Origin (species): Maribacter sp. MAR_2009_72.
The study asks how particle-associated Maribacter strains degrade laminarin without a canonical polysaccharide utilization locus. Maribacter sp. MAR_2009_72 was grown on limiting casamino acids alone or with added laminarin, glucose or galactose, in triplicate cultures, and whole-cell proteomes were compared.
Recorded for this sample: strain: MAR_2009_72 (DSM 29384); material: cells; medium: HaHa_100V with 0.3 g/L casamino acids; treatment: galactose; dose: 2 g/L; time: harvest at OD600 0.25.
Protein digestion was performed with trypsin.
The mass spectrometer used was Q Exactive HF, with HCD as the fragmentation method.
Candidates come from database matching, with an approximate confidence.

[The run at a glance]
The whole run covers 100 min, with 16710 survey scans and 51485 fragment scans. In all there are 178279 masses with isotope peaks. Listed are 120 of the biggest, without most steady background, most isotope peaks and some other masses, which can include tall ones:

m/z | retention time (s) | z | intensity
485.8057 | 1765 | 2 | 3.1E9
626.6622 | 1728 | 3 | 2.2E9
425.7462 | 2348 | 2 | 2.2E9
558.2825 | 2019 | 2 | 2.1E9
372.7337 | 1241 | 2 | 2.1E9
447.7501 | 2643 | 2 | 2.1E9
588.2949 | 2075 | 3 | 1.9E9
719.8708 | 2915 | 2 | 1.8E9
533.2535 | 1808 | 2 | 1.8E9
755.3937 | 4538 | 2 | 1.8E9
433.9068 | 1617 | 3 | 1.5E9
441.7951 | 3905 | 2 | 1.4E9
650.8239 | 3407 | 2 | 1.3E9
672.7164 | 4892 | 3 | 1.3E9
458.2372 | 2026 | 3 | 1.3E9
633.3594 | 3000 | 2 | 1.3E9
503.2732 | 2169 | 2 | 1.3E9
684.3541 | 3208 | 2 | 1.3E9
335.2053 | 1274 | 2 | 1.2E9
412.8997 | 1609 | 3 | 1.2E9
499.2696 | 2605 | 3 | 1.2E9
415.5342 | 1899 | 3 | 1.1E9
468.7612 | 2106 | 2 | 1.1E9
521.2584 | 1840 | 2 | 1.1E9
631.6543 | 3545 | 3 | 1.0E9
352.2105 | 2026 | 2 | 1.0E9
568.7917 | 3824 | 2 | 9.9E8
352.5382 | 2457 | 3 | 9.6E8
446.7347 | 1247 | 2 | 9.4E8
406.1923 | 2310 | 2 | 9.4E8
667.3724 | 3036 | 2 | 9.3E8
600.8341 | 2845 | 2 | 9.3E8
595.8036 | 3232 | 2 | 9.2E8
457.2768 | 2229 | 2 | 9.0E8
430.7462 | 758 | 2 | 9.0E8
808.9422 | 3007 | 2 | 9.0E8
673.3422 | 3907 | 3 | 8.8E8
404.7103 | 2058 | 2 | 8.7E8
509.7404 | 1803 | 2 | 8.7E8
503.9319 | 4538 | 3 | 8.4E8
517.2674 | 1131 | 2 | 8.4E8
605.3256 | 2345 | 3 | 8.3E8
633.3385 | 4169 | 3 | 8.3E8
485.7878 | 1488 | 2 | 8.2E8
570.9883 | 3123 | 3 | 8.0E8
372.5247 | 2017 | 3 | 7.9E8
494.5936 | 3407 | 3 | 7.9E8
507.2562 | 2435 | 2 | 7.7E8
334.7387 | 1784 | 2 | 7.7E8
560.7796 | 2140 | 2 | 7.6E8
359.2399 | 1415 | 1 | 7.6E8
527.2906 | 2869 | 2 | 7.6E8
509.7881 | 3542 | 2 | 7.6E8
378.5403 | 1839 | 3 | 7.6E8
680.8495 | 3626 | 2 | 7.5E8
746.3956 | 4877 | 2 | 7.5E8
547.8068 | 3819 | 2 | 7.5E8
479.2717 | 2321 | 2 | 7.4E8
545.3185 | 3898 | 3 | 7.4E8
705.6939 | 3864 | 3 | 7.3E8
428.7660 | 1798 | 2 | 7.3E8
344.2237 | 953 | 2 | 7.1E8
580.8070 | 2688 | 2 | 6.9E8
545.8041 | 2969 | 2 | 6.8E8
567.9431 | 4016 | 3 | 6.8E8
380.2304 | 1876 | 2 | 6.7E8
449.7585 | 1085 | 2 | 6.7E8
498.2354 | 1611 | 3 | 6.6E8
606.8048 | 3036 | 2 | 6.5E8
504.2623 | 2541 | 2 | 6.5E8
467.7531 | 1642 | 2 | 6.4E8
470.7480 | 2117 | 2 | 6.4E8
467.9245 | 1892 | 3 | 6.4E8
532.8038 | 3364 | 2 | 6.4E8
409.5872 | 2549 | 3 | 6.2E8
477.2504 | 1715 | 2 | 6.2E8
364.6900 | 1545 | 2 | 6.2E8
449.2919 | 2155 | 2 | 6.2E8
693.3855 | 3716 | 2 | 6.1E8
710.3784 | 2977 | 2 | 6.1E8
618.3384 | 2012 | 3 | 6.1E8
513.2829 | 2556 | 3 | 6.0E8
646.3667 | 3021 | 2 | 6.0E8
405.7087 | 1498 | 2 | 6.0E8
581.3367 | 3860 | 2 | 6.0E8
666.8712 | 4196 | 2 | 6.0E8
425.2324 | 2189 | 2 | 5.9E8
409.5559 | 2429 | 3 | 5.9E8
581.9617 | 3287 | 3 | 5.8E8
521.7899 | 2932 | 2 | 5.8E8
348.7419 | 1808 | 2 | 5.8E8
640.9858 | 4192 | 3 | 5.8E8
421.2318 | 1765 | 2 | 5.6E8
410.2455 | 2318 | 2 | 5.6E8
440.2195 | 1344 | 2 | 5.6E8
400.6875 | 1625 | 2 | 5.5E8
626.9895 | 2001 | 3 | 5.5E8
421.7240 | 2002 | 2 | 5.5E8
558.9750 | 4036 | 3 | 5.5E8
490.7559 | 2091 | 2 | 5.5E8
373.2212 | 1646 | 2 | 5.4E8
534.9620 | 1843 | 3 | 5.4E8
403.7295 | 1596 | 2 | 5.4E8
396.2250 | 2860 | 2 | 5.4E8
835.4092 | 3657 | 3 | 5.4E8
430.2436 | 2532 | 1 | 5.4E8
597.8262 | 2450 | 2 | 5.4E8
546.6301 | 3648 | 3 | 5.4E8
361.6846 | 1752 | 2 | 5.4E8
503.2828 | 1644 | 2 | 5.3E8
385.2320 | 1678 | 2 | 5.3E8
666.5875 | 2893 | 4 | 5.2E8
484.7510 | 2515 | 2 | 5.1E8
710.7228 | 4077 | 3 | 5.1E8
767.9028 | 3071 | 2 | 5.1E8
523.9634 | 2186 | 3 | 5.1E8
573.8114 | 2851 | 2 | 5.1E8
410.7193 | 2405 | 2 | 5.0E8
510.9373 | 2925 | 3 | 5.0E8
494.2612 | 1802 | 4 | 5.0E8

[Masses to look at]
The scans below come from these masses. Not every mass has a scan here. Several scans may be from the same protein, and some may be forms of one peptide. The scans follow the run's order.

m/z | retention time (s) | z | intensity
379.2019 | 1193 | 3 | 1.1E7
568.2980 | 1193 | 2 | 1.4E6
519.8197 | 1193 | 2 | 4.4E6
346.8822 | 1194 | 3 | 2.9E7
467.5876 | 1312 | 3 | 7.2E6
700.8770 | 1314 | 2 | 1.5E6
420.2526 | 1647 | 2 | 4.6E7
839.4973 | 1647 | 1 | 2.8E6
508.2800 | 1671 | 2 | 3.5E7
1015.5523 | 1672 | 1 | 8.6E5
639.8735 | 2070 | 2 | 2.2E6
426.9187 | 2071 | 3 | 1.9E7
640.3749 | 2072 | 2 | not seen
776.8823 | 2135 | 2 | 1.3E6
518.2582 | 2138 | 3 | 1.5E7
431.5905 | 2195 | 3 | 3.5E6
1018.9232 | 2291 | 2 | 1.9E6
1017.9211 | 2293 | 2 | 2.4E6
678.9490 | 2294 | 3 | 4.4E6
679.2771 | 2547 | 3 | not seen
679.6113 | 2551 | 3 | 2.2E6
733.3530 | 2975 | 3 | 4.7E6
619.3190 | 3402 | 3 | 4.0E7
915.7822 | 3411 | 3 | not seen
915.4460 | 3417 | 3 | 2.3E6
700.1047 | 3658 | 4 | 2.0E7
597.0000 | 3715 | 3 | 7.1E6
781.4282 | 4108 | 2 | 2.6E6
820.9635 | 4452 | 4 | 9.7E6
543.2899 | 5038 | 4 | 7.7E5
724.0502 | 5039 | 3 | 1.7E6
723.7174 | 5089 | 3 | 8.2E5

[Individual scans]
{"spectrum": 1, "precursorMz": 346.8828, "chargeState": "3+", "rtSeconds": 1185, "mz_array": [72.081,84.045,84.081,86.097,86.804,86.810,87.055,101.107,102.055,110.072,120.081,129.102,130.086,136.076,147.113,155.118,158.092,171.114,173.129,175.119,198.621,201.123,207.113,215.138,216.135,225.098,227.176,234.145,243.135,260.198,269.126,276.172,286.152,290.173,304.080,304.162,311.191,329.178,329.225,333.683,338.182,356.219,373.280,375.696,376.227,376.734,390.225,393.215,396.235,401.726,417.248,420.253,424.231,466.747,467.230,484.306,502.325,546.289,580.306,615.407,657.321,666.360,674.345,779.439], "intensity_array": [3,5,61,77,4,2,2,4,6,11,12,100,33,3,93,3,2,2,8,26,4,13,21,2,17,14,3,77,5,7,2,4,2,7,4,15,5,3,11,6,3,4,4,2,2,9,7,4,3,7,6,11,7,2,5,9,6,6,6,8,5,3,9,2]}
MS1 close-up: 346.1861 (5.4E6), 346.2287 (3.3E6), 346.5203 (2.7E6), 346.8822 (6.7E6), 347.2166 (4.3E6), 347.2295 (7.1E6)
Peptide: AKSHLELLK
How sure: very high
Fragment annotation: 84.045 is imm E-18, 84.081 is imm K-17, 86.097 is imm L/I, 101.107 is imm K, 102.055 is imm E, 110.072 is imm H, 129.102 is y1-18, 130.086 is y1-17, 147.113 is y1, 260.198 is y2, 333.683 is b6(2+), 338.182 is int. SHL, 356.219 is int. LEL, 373.280 is y3, 376.734 is y6(2+), 390.225 is b7(2+), 396.235 is a4, 420.253 is y7(2+), 424.231 is b4, 484.306 is y8(2+), 502.325 is y4, 615.407 is y5, 666.360 is b6, 779.439 is b7

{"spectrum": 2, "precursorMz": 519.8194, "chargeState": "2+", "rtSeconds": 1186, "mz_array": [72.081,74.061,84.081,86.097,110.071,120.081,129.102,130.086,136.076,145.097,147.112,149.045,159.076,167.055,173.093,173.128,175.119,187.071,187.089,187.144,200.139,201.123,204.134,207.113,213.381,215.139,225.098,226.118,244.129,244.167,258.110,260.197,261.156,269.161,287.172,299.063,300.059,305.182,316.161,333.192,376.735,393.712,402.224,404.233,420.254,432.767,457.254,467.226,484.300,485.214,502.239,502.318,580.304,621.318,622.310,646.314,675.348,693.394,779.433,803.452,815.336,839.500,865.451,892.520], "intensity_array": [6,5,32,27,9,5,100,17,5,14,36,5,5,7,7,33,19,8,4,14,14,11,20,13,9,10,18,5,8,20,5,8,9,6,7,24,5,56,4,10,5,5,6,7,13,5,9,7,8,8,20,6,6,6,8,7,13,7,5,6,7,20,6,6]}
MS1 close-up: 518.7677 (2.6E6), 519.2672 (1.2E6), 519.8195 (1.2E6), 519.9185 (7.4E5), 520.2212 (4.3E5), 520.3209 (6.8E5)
The same neutral mass as scan 1, at another charge and at about the same time. Recurring here: scan 1's b7, y1, y2, y4, y6(2+), y7(2+) and y8(2+).
Peptide: AKSHLELLK
How sure: very high
Fragment annotation: 84.081 is imm K-17, 86.097 is imm L/I, 110.071 is imm H, 129.102 is y1-18, 130.086 is y1-17, 147.112 is y1, 200.139 is b2, 260.197 is y2, 269.161 is b5(2+), 287.172 is b3, 376.735 is y6(2+), 420.254 is y7(2+), 467.226 is int. SHLE, 484.300 is y8(2+), 502.318 is y4, 779.433 is b7, 839.500 is y7, 892.520 is b8

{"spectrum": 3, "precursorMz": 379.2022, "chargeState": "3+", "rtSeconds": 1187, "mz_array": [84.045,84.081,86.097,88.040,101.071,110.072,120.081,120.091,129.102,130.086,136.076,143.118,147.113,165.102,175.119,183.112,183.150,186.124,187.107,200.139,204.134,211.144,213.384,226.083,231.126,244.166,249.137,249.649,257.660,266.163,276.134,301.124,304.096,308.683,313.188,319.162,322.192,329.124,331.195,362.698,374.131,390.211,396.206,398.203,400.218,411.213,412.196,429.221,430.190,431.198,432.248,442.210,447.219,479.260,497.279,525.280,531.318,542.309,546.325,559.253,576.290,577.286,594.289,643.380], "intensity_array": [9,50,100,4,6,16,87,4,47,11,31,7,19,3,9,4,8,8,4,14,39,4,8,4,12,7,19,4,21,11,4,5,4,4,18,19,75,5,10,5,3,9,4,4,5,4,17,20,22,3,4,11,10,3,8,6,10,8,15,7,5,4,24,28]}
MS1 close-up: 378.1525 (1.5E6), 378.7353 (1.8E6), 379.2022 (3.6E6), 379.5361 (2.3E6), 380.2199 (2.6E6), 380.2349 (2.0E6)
Peptide: KHYIFQDGK
How sure: very high
Fragment annotation: 84.045 is imm Q-17, 84.081 is imm K-17, 86.097 is imm L/I, 88.040 is imm D, 101.071 is imm Q, 110.072 is imm H, 120.081 is imm F, 129.102 is y1-18, 130.086 is y1-17, 136.076 is imm Y, 147.113 is y1, 186.124 is y2-18, 187.107 is y2-17, 204.134 is y2, 249.137 is b2-17, 266.163 is b2, 276.134 is int. FQ, 319.162 is y3, 400.218 is b6-18(2+), 411.213 is b3-18, 412.196 is b3-17, 429.221 is b3, 430.190 is y4-17, 447.219 is y4, 525.280 is b4-17, 542.309 is b4, 594.289 is y5

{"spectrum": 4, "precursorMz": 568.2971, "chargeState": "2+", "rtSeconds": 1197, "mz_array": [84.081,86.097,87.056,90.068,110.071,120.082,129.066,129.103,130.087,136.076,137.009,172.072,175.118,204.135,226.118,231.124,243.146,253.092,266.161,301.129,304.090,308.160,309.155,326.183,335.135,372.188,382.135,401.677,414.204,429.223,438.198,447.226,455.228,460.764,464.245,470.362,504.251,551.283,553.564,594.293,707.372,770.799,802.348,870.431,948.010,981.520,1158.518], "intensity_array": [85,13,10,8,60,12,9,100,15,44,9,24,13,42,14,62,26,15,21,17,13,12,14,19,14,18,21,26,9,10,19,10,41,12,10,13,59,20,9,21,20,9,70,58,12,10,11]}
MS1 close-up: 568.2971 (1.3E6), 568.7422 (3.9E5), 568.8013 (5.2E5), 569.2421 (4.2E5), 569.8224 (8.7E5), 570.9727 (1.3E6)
Same neutral mass as scan 3, at another charge and at about the same time. Shared peaks include scan 3's b2, b3, y2, y4 and y5.
Peptide: KHYIFQDGK
How sure: very high
Fragment annotation: 84.081 is imm K-17, 86.097 is imm L/I, 110.071 is imm H, 120.082 is imm F, 129.103 is y1-18, 130.087 is y1-17, 136.076 is imm Y, 204.135 is y2, 266.161 is b2, 429.223 is b3, 447.226 is y4, 504.251 is y8(2+), 594.293 is y5, 707.372 is y6, 870.431 is y7

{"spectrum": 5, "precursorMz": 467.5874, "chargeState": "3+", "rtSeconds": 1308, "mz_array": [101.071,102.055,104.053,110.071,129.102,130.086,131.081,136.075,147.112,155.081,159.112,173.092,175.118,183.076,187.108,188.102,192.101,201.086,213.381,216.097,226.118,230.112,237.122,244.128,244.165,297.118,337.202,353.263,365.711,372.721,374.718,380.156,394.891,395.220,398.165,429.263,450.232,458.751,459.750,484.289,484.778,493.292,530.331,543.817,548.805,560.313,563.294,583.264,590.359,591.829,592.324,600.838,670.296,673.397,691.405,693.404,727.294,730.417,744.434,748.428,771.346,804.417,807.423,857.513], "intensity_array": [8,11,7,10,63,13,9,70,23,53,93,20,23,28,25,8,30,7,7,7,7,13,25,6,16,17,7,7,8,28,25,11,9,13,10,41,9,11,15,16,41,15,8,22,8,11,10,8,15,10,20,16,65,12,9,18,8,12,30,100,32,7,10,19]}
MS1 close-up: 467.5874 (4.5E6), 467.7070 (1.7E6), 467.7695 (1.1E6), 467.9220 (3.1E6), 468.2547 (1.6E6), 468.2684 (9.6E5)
Peptide: EANTQLAIRQEK
How sure: very high
Fragment annotation: 101.071 is imm Q, 102.055 is a1, 129.102 is y1-18, 130.086 is y1-17, 147.112 is y1, 173.092 is a2, 183.076 is b2-18, 201.086 is b2, 297.118 is b3-18, 337.202 is y5(2+), 372.721 is y6(2+), 398.165 is b4-18, 429.263 is y7(2+), 484.289 is y8-18(2+), 484.778 is y8-17(2+), 493.292 is y8(2+), 543.817 is y9(2+), 560.313 is y4, 591.829 is y10-18(2+), 592.324 is y10-17(2+), 600.838 is y10(2+), 673.397 is y5, 744.434 is y6, 857.513 is y7

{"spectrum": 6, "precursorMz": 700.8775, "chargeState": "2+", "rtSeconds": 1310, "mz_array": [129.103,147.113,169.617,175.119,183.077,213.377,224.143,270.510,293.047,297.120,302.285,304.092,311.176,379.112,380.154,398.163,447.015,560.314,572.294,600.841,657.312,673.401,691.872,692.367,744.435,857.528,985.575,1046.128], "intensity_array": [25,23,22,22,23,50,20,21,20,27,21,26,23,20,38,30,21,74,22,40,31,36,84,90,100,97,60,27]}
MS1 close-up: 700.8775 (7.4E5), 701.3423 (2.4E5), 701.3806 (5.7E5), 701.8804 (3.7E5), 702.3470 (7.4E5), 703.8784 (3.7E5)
Same neutral mass as scan 5, in a different charge state and at about the same time. Recurring here: that scan's y1, y4, y5, y6, y7 and y10(2+).
Peptide: EANTQLAIRQEK
How sure: very high
Fragment annotation: 129.103 is y1-18, 147.113 is y1, 183.077 is b2-18, 297.120 is b3-18, 398.163 is b4-18, 560.314 is y4, 600.841 is y10(2+), 657.312 is b6, 673.401 is y5, 691.872 is precursor-18(2+), 692.367 is precursor-17(2+), 744.435 is y6, 857.528 is y7, 985.575 is y8

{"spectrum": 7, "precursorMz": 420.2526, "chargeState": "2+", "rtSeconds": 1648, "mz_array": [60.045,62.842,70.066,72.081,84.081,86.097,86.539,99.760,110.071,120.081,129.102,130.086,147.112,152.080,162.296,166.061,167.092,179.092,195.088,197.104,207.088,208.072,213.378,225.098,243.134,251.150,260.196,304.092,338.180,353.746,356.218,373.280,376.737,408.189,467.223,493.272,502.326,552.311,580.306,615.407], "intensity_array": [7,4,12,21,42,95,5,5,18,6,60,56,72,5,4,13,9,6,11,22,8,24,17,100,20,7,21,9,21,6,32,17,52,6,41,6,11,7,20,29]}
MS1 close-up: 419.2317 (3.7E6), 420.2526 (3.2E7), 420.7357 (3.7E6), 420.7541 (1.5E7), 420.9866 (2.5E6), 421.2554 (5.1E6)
Compared with scan 2, the neutral mass is about 199.13 Da lighter. Recurring here: scan 2's y1, y2, y4 and y6(2+). Moved by the same mass: that scan's b7 to 580.306 (b5 here).
Peptide: SHLELLK
How sure: very high
Fragment annotation: 60.045 is a1, 84.081 is imm K-17, 86.097 is imm L/I, 110.071 is imm H, 129.102 is y1-18, 130.086 is y1-17, 147.112 is y1, 197.104 is a2, 207.088 is b2-18, 225.098 is b2, 243.134 is int. LE, 251.150 is int. HL, 260.196 is y2, 338.180 is b3, 356.218 is int. LEL, 373.280 is y3, 376.737 is y6(2+), 467.223 is b4, 493.272 is int. HLEL, 502.326 is y4, 552.311 is a5, 580.306 is b5, 615.407 is y5

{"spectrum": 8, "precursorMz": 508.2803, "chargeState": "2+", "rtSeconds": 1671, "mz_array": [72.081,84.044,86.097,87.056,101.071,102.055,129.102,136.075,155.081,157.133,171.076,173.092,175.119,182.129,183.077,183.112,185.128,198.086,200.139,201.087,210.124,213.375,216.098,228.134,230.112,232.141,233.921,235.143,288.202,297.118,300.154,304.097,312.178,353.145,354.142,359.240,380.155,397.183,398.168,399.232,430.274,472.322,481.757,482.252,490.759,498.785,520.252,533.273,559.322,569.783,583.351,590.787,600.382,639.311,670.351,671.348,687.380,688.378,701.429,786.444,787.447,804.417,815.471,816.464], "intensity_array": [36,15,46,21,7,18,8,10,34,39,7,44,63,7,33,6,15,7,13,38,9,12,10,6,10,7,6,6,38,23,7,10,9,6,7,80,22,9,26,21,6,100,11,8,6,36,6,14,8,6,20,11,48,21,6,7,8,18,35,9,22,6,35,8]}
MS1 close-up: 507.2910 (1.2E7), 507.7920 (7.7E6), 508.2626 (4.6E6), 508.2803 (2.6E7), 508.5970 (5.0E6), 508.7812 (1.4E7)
Against scan 5, this peptide measures about 385.19 Da lighter. The peaks in common include that scan's b2. Shifted by that mass: that scan's y4 to 175.119 (y1 here), y5 to 288.202 (y2 here), y6 to 359.240 (y3 here), y7 to 472.322 (y4 here).
Peptide: EANTQLAIR
How sure: very high
Fragment annotation: 84.044 is imm E-18, 86.097 is imm L/I, 87.056 is imm N, 101.071 is imm Q, 102.055 is a1, 157.133 is int. LA-28, 173.092 is a2, 175.119 is y1, 183.077 is b2-18, 185.128 is int. LA, 198.086 is int. NT-18, 201.087 is b2, 216.098 is int. NT, 230.112 is int. TQ, 288.202 is y2, 297.118 is b3-18, 359.240 is y3, 398.168 is b4-18, 399.232 is y7-18(2+), 472.322 is y4, 583.351 is y5-17, 600.382 is y5, 639.311 is b6-18, 701.429 is y6, 815.471 is y7
Looks chimeric with: QVVQEVVGR, charge 2, m/z 507.29; its peaks: 228.134 is b2, 232.141 is y2, 430.274 is y4, 559.322 is y5, 687.380 is y6, 786.444 is y7

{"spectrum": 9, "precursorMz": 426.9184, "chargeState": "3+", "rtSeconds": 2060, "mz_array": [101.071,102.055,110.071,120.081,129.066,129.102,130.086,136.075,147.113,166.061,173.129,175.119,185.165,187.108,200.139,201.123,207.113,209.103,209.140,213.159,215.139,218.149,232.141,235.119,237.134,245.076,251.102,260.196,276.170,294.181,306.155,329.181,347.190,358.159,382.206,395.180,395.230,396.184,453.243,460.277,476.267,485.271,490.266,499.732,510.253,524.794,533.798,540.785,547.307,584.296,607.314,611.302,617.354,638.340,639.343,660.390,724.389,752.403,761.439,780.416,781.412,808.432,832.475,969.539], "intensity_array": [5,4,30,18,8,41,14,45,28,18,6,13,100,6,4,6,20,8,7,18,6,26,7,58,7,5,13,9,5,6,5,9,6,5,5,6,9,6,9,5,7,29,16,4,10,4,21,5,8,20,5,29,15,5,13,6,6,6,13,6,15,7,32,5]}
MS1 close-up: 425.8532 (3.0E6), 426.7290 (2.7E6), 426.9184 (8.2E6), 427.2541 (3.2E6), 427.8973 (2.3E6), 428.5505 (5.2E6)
Peptide: LVPHATLSIEAK
How sure: very high
Fragment annotation: 102.055 is imm E, 110.071 is imm H, 129.102 is y1-18, 130.086 is y1-17, 147.113 is y1, 185.165 is a2, 200.139 is y2-18, 201.123 is y2-17, 209.103 is int. HA, 213.159 is b2, 215.139 is int. TL, 218.149 is y2, 235.119 is int. PH, 306.155 is int. PHA, 329.181 is y3-18, 347.190 is y3, 460.277 is y4, 476.267 is y9-18(2+), 485.271 is y9(2+), 524.794 is y10-18(2+), 533.798 is y10(2+), 547.307 is y5, 660.390 is y6, 761.439 is y7, 832.475 is y8, 969.539 is y9

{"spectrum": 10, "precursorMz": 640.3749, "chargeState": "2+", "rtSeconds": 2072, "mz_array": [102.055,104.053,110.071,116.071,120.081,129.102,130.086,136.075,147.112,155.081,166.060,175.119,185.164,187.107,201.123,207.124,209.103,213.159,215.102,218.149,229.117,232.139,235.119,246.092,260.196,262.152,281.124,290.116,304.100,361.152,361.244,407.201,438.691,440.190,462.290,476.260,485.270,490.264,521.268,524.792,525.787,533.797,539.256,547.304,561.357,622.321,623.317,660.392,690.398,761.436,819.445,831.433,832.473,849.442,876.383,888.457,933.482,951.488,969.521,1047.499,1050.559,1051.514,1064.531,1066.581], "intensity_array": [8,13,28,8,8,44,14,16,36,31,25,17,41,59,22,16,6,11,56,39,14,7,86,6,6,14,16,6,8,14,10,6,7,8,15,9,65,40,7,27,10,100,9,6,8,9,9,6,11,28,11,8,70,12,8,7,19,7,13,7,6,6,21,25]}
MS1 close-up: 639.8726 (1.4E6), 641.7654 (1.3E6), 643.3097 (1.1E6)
Peptide: LVPHATLSIEAK selected as M+1
How sure: very high
Fragment annotation: 102.055 is imm E, 110.071 is imm H, 129.102 is y1-18, 130.086 is y1-17, 147.112 is y1, 185.164 is a2, 201.123 is y2-17, 207.124 is int. PH-28, 209.103 is int. HA, 213.159 is b2, 218.149 is y2, 235.119 is int. PH, 407.201 is int. PHAT, 476.260 is y9-18(2+), 485.270 is y9(2+), 524.792 is y10-18(2+), 533.797 is y10(2+), 547.304 is y5, 660.392 is y6, 761.436 is y7, 832.473 is y8, 1066.581 is y10

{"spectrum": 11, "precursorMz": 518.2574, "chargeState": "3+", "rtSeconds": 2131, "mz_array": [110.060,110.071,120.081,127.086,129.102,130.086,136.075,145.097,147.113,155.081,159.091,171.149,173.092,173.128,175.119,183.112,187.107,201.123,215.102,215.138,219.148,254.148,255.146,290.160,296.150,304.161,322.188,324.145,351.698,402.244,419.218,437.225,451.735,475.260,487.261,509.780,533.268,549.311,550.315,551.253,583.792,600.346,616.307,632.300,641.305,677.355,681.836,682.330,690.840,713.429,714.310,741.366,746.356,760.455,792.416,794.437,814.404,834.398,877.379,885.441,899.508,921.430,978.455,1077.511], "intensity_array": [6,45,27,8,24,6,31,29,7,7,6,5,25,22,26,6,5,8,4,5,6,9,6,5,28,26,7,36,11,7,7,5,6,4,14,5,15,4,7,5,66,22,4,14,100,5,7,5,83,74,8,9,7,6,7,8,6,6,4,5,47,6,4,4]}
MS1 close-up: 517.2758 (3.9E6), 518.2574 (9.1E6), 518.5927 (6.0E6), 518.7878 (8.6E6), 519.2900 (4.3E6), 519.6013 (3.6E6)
Peptide: ATVDTYAELREER
How sure: very high
Fragment annotation: 136.075 is imm Y, 145.097 is a2, 155.081 is b2-18, 173.092 is b2, 173.128 is int. TV-28, 175.119 is y1, 183.112 is int. TV-18, 187.107 is int. VD-28, 201.123 is int. TV, 215.102 is int. VD, 254.148 is b3-18, 304.161 is y2, 351.698 is y5(2+), 451.735 is y7(2+), 533.268 is y8(2+), 583.792 is y9(2+), 632.300 is y10-18(2+), 641.305 is y10(2+), 681.836 is y11-18(2+), 682.330 is y11-17(2+), 690.840 is y11(2+), 741.366 is y12(2+), 814.404 is y6-17, 885.441 is y7-17

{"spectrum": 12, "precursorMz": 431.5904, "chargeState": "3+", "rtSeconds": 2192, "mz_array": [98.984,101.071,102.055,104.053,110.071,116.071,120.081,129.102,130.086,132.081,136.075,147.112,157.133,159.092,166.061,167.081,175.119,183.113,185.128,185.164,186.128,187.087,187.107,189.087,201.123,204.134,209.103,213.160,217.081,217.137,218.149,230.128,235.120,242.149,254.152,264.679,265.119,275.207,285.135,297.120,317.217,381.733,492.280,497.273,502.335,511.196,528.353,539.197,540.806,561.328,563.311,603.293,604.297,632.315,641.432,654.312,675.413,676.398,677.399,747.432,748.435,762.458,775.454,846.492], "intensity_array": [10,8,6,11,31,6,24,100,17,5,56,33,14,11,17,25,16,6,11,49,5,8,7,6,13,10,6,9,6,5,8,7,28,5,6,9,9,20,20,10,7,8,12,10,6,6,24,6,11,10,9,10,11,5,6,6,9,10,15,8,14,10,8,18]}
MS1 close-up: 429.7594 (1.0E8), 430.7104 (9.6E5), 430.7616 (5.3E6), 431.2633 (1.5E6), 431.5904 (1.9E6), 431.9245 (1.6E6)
Relative to scan 9, this peptide measures about 14.02 Da heavier. Recurring here: scan 9's b2, y1 and y2. Moved by the same mass, divided by the ion's charge: scan 9's y5 to 561.328, y7 to 775.454, y8 to 846.492, y9(2+) to 492.280, y10(2+) to 540.806.
Peptide: LVPHATLSIE[+14.0157]AK
How sure: high
Fragment annotation: 110.071 is imm H, 129.102 is y1-18, 130.086 is y1-17, 147.112 is y1, 185.164 is a2, 201.123 is y2-17, 213.160 is b2, 218.149 is y2, 492.280 is y9(2+), 540.806 is y10(2+), 561.328 is y5, 775.454 is y7, 846.492 is y8

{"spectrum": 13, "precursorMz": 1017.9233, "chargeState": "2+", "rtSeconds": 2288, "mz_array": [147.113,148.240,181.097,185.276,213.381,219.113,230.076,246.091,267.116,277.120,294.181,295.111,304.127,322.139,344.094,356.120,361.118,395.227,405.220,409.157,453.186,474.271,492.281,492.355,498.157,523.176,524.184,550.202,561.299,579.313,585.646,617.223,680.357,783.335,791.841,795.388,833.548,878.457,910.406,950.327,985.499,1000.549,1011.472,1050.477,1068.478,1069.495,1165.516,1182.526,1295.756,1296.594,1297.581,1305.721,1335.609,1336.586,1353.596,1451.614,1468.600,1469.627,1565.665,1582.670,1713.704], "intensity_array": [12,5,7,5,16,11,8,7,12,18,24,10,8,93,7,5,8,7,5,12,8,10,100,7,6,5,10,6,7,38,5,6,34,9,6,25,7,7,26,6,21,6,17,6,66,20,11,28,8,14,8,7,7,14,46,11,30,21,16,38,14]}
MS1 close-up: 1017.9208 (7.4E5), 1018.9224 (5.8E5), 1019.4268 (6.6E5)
Peptide: SAYMNDGNNGTDDTSPTFK
How sure: very high
Fragment annotation: 147.113 is y1, 230.076 is int. ND, 246.091 is int. MN, 267.116 is int. YM-28, 294.181 is y2, 295.111 is int. YM, 304.127 is b3-18, 322.139 is b3, 361.118 is int. MND, 395.227 is y3, 453.186 is b4, 474.271 is y4-18, 492.281 is y4, 524.184 is int. YMND, 550.202 is b5-17, 561.299 is y5-18, 579.313 is y5, 680.357 is y6, 783.335 is y15-17(2+), 791.841 is y15(2+), 795.388 is y7, 910.406 is y8, 950.327 is b9-17, 1011.472 is y9, 1050.477 is y10-18, 1068.478 is y10, 1165.516 is y11-17, 1182.526 is y11, 1296.594 is y12, 1336.586 is y13-17, 1353.596 is y13, 1451.614 is y14-17, 1468.600 is y14, 1565.665 is y15-17, 1582.670 is y15, 1713.704 is y16

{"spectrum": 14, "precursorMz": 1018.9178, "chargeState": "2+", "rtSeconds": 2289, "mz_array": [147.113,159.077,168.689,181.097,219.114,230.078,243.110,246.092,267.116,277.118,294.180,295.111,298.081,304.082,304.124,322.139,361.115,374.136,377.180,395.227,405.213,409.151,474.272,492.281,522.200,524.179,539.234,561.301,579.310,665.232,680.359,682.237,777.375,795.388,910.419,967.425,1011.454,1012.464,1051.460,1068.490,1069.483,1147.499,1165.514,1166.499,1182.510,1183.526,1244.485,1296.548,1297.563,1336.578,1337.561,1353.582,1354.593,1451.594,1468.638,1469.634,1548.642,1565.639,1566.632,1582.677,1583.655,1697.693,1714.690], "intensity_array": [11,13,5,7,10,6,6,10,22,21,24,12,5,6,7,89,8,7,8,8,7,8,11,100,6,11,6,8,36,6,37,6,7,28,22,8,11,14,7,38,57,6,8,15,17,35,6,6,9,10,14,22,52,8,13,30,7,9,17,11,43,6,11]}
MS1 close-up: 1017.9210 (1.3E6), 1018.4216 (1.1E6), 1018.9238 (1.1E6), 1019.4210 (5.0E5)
Peptide: SAYMNDGNN[+0.9840]GTDDTSPTFK selected as M+1
How sure: low
Other contenders: SAYMN[+0.9840]DGNNGTDDTSPTFK selected as M+1, very low; SAYMNDGN[+0.9840]NGTDDTSPTFK selected as M+1, very low; SAYMNDGNNGTDDTSPTFK selected as M+2, very low
A deamidated peptide is hard to tell from a heavier isotope of the unmodified one.
Fragment annotation, taking the likeliest candidate: 147.113 is y1, 159.077 is b2, 230.078 is int. ND, 246.092 is int. MN, 267.116 is int. YM-28, 294.180 is y2, 295.111 is int. YM, 304.124 is b3-18, 322.139 is b3, 361.115 is int. MND, 395.227 is y3, 409.151 is int. YMN, 474.272 is y4-18, 492.281 is y4, 524.179 is int. YMND, 561.301 is y5-18, 579.310 is y5, 665.232 is b6-17, 680.359 is y6, 682.237 is b6, 777.375 is y7-18, 795.388 is y7, 910.419 is y8, 1011.454 is y9, 1012.464 is y9+i, 1051.460 is y10-17, 1068.490 is y10, 1165.514 is y11-18, 1166.499 is y11-17, 1183.526 is y11, 1297.563 is y12, 1336.578 is y13-18, 1337.561 is y13-17, 1354.593 is y13, 1451.594 is y14-18, 1565.639 is y15-18, 1566.632 is y15-17, 1583.655 is y15, 1697.693 is y16-17, 1714.690 is y16

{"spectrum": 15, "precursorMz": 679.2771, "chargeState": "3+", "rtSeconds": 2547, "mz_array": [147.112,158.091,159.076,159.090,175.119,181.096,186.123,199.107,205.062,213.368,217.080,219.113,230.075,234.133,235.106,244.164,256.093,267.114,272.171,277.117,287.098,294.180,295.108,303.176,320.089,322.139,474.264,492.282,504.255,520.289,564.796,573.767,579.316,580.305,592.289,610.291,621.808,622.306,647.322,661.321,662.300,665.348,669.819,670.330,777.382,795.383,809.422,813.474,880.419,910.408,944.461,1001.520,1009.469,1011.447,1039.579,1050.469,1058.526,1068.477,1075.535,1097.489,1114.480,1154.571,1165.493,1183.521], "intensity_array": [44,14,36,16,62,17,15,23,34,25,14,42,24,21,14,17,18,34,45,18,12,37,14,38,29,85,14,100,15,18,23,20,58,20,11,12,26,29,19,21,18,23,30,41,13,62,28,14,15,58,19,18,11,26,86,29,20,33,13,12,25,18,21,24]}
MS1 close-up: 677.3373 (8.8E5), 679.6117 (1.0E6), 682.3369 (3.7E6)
Against scan 13, the neutral mass is about 0.98 Da heavier. Shared peaks include scan 13's b3, y1, y2, y4, y5, y7, y8 and y10. Shifted by that mass: scan 13's y11 to 1183.521.
Peptide: SAYMNDGNN[+0.9840]GTDDTSPTFK
How sure: low
Other contenders: SAYMN[+0.9840]DGNNGTDDTSPTFK, very low; SAYMNDGN[+0.9840]NGTDDTSPTFK, very low
Fragment annotation, taking the likeliest candidate: 147.112 is y1, 159.076 is b2, 287.098 is int. NDG, 294.180 is y2, 322.139 is b3, 474.264 is y4-18, 492.282 is y4, 579.316 is y5, 777.382 is y7-18, 795.383 is y7, 910.408 is y8, 1011.447 is y9, 1050.469 is y10-18, 1068.477 is y10, 1165.493 is y11-18, 1183.521 is y11

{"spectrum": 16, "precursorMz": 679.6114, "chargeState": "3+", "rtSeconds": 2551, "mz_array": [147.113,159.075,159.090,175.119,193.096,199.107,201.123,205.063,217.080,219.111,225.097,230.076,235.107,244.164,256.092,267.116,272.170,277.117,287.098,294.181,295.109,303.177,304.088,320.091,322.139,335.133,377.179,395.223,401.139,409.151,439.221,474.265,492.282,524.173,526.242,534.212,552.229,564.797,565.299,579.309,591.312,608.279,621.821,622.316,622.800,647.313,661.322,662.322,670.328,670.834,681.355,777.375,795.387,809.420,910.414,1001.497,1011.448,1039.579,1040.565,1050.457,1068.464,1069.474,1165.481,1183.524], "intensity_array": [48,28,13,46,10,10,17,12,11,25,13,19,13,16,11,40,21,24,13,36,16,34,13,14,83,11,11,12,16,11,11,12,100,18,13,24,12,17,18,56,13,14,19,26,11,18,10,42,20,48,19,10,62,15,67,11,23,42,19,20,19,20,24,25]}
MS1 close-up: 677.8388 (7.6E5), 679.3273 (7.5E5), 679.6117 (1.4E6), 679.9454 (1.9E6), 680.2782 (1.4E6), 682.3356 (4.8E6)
Peptide: SAYMNDGNN[+0.9840]GTDDTSPTFK selected as M+1
How sure: moderate
Other contenders: SAYMNDGN[+0.9840]NGTDDTSPTFK selected as M+1, very low; SAYMN[+0.9840]DGNNGTDDTSPTFK selected as M+1, very low
Fragment annotation, taking the likeliest candidate: 147.113 is y1, 159.075 is b2, 199.107 is int. PT, 217.080 is int. TD, 230.076 is int. ND, 235.107 is int. AY, 267.116 is int. YM-28, 287.098 is int. NDG, 294.181 is y2, 295.109 is int. YM, 322.139 is b3, 395.223 is y3, 401.139 is int. NDGN, 409.151 is int. YMN, 474.265 is y4-18, 492.282 is y4, 526.242 is y10-17(2+), 579.309 is y5, 777.375 is y7-18, 795.387 is y7, 910.414 is y8, 1011.448 is y9, 1050.457 is y10-18, 1068.464 is y10, 1069.474 is y10+i, 1165.481 is y11-18, 1183.524 is y11

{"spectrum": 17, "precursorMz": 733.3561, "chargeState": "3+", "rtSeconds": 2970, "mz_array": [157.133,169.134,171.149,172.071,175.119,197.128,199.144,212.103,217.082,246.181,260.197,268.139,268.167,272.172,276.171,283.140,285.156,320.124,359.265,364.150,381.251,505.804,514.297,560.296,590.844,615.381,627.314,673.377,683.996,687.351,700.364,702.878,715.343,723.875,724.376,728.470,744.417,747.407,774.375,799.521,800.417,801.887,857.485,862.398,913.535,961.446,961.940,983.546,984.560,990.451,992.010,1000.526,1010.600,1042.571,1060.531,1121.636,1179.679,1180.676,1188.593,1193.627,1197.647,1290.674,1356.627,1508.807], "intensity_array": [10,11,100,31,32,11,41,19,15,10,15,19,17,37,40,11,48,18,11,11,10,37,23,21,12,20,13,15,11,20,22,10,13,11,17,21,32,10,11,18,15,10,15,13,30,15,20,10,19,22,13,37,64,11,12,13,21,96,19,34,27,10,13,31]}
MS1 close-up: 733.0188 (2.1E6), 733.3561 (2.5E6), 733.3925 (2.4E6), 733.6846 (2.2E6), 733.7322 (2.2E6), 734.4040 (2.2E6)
Peptide: FKDGFFVNDENHQMEVIK selected as M+1
How sure: moderate
Fragment annotation: 260.197 is y2, 276.171 is b2, 359.265 is y3, 683.996 is y17(3+), 747.407 is y6, 801.887 is y13(2+), 961.446 is y16(2+), 961.940 is y16(2+)+i, 1356.627 is y11

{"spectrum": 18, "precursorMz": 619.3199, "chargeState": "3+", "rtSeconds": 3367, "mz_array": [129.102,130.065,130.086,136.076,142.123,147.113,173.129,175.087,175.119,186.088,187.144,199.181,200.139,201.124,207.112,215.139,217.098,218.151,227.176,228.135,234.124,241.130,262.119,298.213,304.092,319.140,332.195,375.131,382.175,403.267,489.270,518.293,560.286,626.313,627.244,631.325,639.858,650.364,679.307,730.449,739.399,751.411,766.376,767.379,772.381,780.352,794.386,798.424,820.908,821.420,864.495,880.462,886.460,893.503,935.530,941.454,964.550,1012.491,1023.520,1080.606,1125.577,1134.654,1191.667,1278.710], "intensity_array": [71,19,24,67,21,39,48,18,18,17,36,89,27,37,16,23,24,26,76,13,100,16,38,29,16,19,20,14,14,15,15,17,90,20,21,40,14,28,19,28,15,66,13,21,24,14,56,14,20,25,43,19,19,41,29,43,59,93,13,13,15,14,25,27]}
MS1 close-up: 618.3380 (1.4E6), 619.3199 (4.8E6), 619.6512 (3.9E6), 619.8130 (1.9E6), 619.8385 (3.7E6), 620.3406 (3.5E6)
Peptide: NFGAGMSGGIAYVLDQKK
How sure: very high
Fragment annotation: 129.102 is y1-18, 130.086 is y1-17, 136.076 is imm Y, 147.113 is y1, 186.088 is int. GAG, 228.135 is int. GGI, 234.124 is a2, 262.119 is b2, 319.140 is b3, 403.267 is y3, 518.293 is y4, 639.858 is y12(2+), 730.449 is y6, 893.503 is y7, 964.550 is y8, 1134.654 is y10, 1191.667 is y11, 1278.710 is y12

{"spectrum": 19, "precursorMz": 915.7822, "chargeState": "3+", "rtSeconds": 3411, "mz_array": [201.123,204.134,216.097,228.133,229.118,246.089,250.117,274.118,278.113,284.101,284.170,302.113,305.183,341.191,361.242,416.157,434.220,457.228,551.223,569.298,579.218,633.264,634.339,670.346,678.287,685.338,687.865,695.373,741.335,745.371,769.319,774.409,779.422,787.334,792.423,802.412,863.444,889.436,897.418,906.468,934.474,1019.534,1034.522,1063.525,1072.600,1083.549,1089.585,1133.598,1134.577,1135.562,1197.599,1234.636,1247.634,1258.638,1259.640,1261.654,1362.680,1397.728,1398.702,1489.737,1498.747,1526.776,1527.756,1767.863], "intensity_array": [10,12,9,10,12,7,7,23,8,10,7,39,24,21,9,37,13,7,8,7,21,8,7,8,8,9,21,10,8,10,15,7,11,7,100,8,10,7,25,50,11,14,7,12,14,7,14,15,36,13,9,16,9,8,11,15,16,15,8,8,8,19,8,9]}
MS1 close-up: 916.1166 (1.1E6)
Peptide: DWNYVGNKPTATYTNLNPGNYTLK selected as M+1
How sure: high
Other contenders: DWNYVGN[+0.9840]KPTATYTNLNPGNYTLK, very low
A deamidated peptide is hard to tell from a heavier isotope of the unmodified one.
Fragment annotation, taking the likeliest candidate: 216.097 is int. TN, 228.133 is int. NL, 250.117 is int. NY-28, 274.118 is a2, 278.113 is int. NY, 284.101 is b2-18, 302.113 is b2, 361.242 is y3, 416.157 is b3, 551.223 is a4, 579.218 is b4, 678.287 is b5, 695.373 is y6, 774.409 is y7-18, 792.423 is y7, 889.436 is y8-17, 906.468 is y8, 1019.534 is y9, 1083.549 is y20(2+), 1133.598 is y10, 1234.636 is y11, 1397.728 is y12, 1498.747 is y13, 1767.863 is y16

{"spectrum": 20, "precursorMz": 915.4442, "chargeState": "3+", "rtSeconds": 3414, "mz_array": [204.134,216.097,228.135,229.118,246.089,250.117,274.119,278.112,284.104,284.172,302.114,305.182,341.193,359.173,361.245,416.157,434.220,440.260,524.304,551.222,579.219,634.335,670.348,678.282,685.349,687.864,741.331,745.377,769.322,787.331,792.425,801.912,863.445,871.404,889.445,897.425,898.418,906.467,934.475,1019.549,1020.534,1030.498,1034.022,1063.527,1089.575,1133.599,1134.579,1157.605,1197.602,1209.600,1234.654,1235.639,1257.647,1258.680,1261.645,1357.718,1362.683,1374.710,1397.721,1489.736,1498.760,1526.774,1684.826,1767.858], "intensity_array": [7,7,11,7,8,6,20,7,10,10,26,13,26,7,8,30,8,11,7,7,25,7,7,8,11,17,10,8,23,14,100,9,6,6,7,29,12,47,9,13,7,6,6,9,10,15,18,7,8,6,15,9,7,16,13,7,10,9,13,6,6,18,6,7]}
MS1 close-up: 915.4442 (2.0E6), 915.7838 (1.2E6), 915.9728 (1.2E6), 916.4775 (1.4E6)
Peptide: DWNYVGNKPTATYTNLNPGNYTLK
How sure: high
Fragment annotation: 216.097 is int. TN, 228.135 is int. NL, 250.117 is int. NY-28, 274.119 is a2, 278.112 is int. NY, 284.104 is b2-18, 302.114 is b2, 361.245 is y3, 416.157 is b3, 524.304 is y4, 551.222 is a4, 579.219 is b4, 678.282 is b5, 792.425 is y7, 889.445 is y8-17, 906.467 is y8, 1019.549 is y9, 1034.022 is y19(2+), 1133.599 is y10, 1234.654 is y11, 1397.721 is y12, 1498.760 is y13, 1767.858 is y16

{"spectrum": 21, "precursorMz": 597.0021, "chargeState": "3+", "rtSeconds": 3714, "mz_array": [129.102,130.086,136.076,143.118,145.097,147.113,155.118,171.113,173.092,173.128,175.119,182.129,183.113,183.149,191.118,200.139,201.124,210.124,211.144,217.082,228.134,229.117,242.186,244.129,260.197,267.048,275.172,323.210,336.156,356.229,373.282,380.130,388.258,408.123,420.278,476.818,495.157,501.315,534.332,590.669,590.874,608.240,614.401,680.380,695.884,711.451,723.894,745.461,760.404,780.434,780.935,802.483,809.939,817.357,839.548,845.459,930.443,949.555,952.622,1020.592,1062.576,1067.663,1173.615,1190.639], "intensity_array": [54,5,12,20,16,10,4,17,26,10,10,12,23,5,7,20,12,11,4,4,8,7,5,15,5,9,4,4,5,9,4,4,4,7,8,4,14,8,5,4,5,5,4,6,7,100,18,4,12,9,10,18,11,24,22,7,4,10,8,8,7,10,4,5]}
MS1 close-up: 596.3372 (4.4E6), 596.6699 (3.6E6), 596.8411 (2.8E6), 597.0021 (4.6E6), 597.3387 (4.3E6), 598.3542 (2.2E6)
Peptide: VAVESIQSDKLMDILK
How sure: high
Fragment annotation: 129.102 is y1-18, 130.086 is y1-17, 143.118 is a2, 147.113 is y1, 171.113 is b2, 242.186 is a3, 260.197 is y2, 373.282 is y3, 695.884 is y12(2+), 760.404 is y13(2+), 809.939 is y14(2+), 845.459 is y15(2+), 1173.615 is y10-17, 1190.639 is y10
Looks chimeric with: TAAFGFPLIQK, charge 2, m/z 596.84; its peaks: 173.092 is b2, 244.129 is b3, 275.172 is y2, 388.258 is y3, 745.461 is y6, 802.483 is y7, 949.555 is y8, 1020.592 is y9

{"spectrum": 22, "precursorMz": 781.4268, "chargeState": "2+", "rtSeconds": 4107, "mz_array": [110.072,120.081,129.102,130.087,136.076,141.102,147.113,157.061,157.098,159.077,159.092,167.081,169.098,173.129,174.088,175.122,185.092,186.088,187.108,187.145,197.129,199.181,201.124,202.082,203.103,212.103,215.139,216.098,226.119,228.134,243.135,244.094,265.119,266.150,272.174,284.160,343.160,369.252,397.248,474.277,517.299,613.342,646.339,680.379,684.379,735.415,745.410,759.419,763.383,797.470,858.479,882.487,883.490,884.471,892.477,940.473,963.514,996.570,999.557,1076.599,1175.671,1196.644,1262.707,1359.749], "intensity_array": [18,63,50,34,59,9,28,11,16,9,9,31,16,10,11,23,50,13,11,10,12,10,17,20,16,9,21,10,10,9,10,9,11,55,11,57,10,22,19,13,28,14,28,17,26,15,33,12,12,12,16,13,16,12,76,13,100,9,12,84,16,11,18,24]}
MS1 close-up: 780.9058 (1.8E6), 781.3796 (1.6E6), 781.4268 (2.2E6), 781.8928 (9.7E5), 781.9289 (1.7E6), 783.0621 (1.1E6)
Peptide: no reliable match

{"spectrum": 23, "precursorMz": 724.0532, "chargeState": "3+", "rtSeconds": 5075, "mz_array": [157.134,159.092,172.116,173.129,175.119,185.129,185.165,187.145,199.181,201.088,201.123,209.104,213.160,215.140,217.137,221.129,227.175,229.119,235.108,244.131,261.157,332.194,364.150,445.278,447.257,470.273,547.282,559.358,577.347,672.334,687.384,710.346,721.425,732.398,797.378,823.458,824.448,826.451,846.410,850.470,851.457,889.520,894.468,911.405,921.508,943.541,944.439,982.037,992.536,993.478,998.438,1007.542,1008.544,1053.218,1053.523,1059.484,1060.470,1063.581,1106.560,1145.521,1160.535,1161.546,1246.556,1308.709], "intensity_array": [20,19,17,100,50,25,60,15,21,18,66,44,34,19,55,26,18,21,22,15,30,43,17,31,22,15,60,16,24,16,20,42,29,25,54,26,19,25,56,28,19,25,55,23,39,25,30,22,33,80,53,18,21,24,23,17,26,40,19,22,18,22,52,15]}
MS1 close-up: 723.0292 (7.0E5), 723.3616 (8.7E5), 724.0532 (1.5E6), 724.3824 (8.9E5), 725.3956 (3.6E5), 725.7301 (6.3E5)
Peptide: KQNVFNDFIAAAEYLIANK selected as M+1
How sure: very high
Fragment annotation: 244.131 is y2-17, 261.157 is y2, 332.194 is y3, 364.150 is int. AEY, 445.278 is y4, 470.273 is b4, 721.425 is y6, 846.410 is b7, 850.470 is y7, 921.508 is y8, 992.536 is y9, 993.478 is b8, 1063.581 is y10, 1106.560 is b9

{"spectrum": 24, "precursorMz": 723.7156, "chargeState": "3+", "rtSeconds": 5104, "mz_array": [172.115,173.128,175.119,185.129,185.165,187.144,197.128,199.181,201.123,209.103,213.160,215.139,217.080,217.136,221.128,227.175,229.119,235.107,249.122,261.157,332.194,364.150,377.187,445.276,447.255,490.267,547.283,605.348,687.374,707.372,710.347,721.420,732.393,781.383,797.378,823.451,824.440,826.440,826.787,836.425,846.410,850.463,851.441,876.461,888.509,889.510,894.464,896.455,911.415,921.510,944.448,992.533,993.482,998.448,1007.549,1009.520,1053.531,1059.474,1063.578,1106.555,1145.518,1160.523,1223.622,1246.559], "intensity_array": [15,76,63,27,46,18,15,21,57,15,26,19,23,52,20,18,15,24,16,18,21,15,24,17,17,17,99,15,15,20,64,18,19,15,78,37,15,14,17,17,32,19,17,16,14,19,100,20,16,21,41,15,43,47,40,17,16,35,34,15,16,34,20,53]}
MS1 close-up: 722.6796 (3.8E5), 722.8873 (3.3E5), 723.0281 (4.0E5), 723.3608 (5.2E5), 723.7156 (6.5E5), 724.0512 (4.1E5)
Peptide: KQNVFNDFIAAAEYLIANK
How sure: very high
Fragment annotation: 261.157 is y2, 332.194 is y3, 445.276 is y4, 721.420 is y6, 797.378 is b14-18(2+), 846.410 is b7, 850.463 is y7, 921.510 is y8, 992.533 is y9, 993.482 is b8, 1063.578 is y10, 1106.555 is b9
Looks chimeric with: LTGLHETAAITDFSYGISDR, charge 3, m/z 723.03; its peaks: 175.119 is y1, 215.139 is b2, 547.283 is y5, 710.347 is y6, 894.464 is b9, 944.448 is y8, 1007.549 is b10, 1059.474 is y9, 1160.523 is y10, 1223.622 is b12

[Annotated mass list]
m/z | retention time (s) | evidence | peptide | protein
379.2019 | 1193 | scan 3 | KHYIFQDGK | -
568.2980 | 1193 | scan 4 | KHYIFQDGK | -
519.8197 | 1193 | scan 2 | AKSHLELLK | Transcriptional regulator, TraR/DksA family (A0A1H4KF42)
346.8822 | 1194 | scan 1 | AKSHLELLK | Transcriptional regulator, TraR/DksA family (A0A1H4KF42)
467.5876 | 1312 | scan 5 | EANTQLAIRQEK | Transcriptional regulator, TraR/DksA family (A0A1H4KF42)
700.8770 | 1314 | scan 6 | EANTQLAIRQEK | Transcriptional regulator, TraR/DksA family (A0A1H4KF42)
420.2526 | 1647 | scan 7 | SHLELLK | Transcriptional regulator, TraR/DksA family (A0A1H4KF42)
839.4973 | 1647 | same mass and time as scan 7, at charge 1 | SHLELLK | Transcriptional regulator, TraR/DksA family (A0A1H4KF42)
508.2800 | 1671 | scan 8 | EANTQLAIR | Transcriptional regulator, TraR/DksA family (A0A1H4KF42)
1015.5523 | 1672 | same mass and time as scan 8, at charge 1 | EANTQLAIR | Transcriptional regulator, TraR/DksA family (A0A1H4KF42)
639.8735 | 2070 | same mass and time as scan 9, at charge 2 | LVPHATLSIEAK | Transcriptional regulator, TraR/DksA family (A0A1H4KF42)
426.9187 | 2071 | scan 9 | LVPHATLSIEAK | Transcriptional regulator, TraR/DksA family (A0A1H4KF42)
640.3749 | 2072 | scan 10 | LVPHATLSIEAK selected as M+1 | Transcriptional regulator, TraR/DksA family (A0A1H4KF42)
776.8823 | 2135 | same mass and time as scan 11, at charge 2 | ATVDTYAELREER | -
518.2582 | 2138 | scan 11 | ATVDTYAELREER | -
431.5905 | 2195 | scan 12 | LVPHATLSIE[+14.0157]AK | Transcriptional regulator, TraR/DksA family (A0A1H4KF42)
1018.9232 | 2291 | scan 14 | SAYMNDGNN[+0.9840]GTDDTSPTFK selected as M+1 (uncertain) | Transcriptional regulator, TraR/DksA family (A0A1H4KF42)
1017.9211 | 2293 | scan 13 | SAYMNDGNNGTDDTSPTFK | Transcriptional regulator, TraR/DksA family (A0A1H4KF42)
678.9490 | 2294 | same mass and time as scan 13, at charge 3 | SAYMNDGNNGTDDTSPTFK | Transcriptional regulator, TraR/DksA family (A0A1H4KF42)
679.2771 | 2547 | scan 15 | SAYMNDGNN[+0.9840]GTDDTSPTFK (uncertain) | Transcriptional regulator, TraR/DksA family (A0A1H4KF42)
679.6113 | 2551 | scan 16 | SAYMNDGNN[+0.9840]GTDDTSPTFK selected as M+1 (uncertain) | Transcriptional regulator, TraR/DksA family (A0A1H4KF42)
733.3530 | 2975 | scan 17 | FKDGFFVNDENHQMEVIK selected as M+1 (uncertain) | -
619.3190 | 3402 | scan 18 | NFGAGMSGGIAYVLDQKK | -
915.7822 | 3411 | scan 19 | DWNYVGNKPTATYTNLNPGNYTLK selected as M+1 | -
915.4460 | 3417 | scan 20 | DWNYVGNKPTATYTNLNPGNYTLK | -
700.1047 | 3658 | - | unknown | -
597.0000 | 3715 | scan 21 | VAVESIQSDKLMDILK | -
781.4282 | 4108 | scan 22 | unknown | -
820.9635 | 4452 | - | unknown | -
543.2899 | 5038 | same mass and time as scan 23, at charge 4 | KQNVFNDFIAAAEYLIANK selected as M+1 | -
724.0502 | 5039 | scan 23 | KQNVFNDFIAAAEYLIANK selected as M+1 | -
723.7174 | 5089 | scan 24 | KQNVFNDFIAAAEYLIANK | -

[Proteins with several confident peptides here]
- Scans 1, 2, 5, 6, 7, 8, 9, 10, 12, 13, 14, 15 and 16: 6 peptides of Transcriptional regulator, TraR/DksA family (SAMN05192540_0907, A0A1H4KF42, Maribacter dokdonensis). These scans cover residues 28-55, 67-78 and 112-123 of its 127 residues.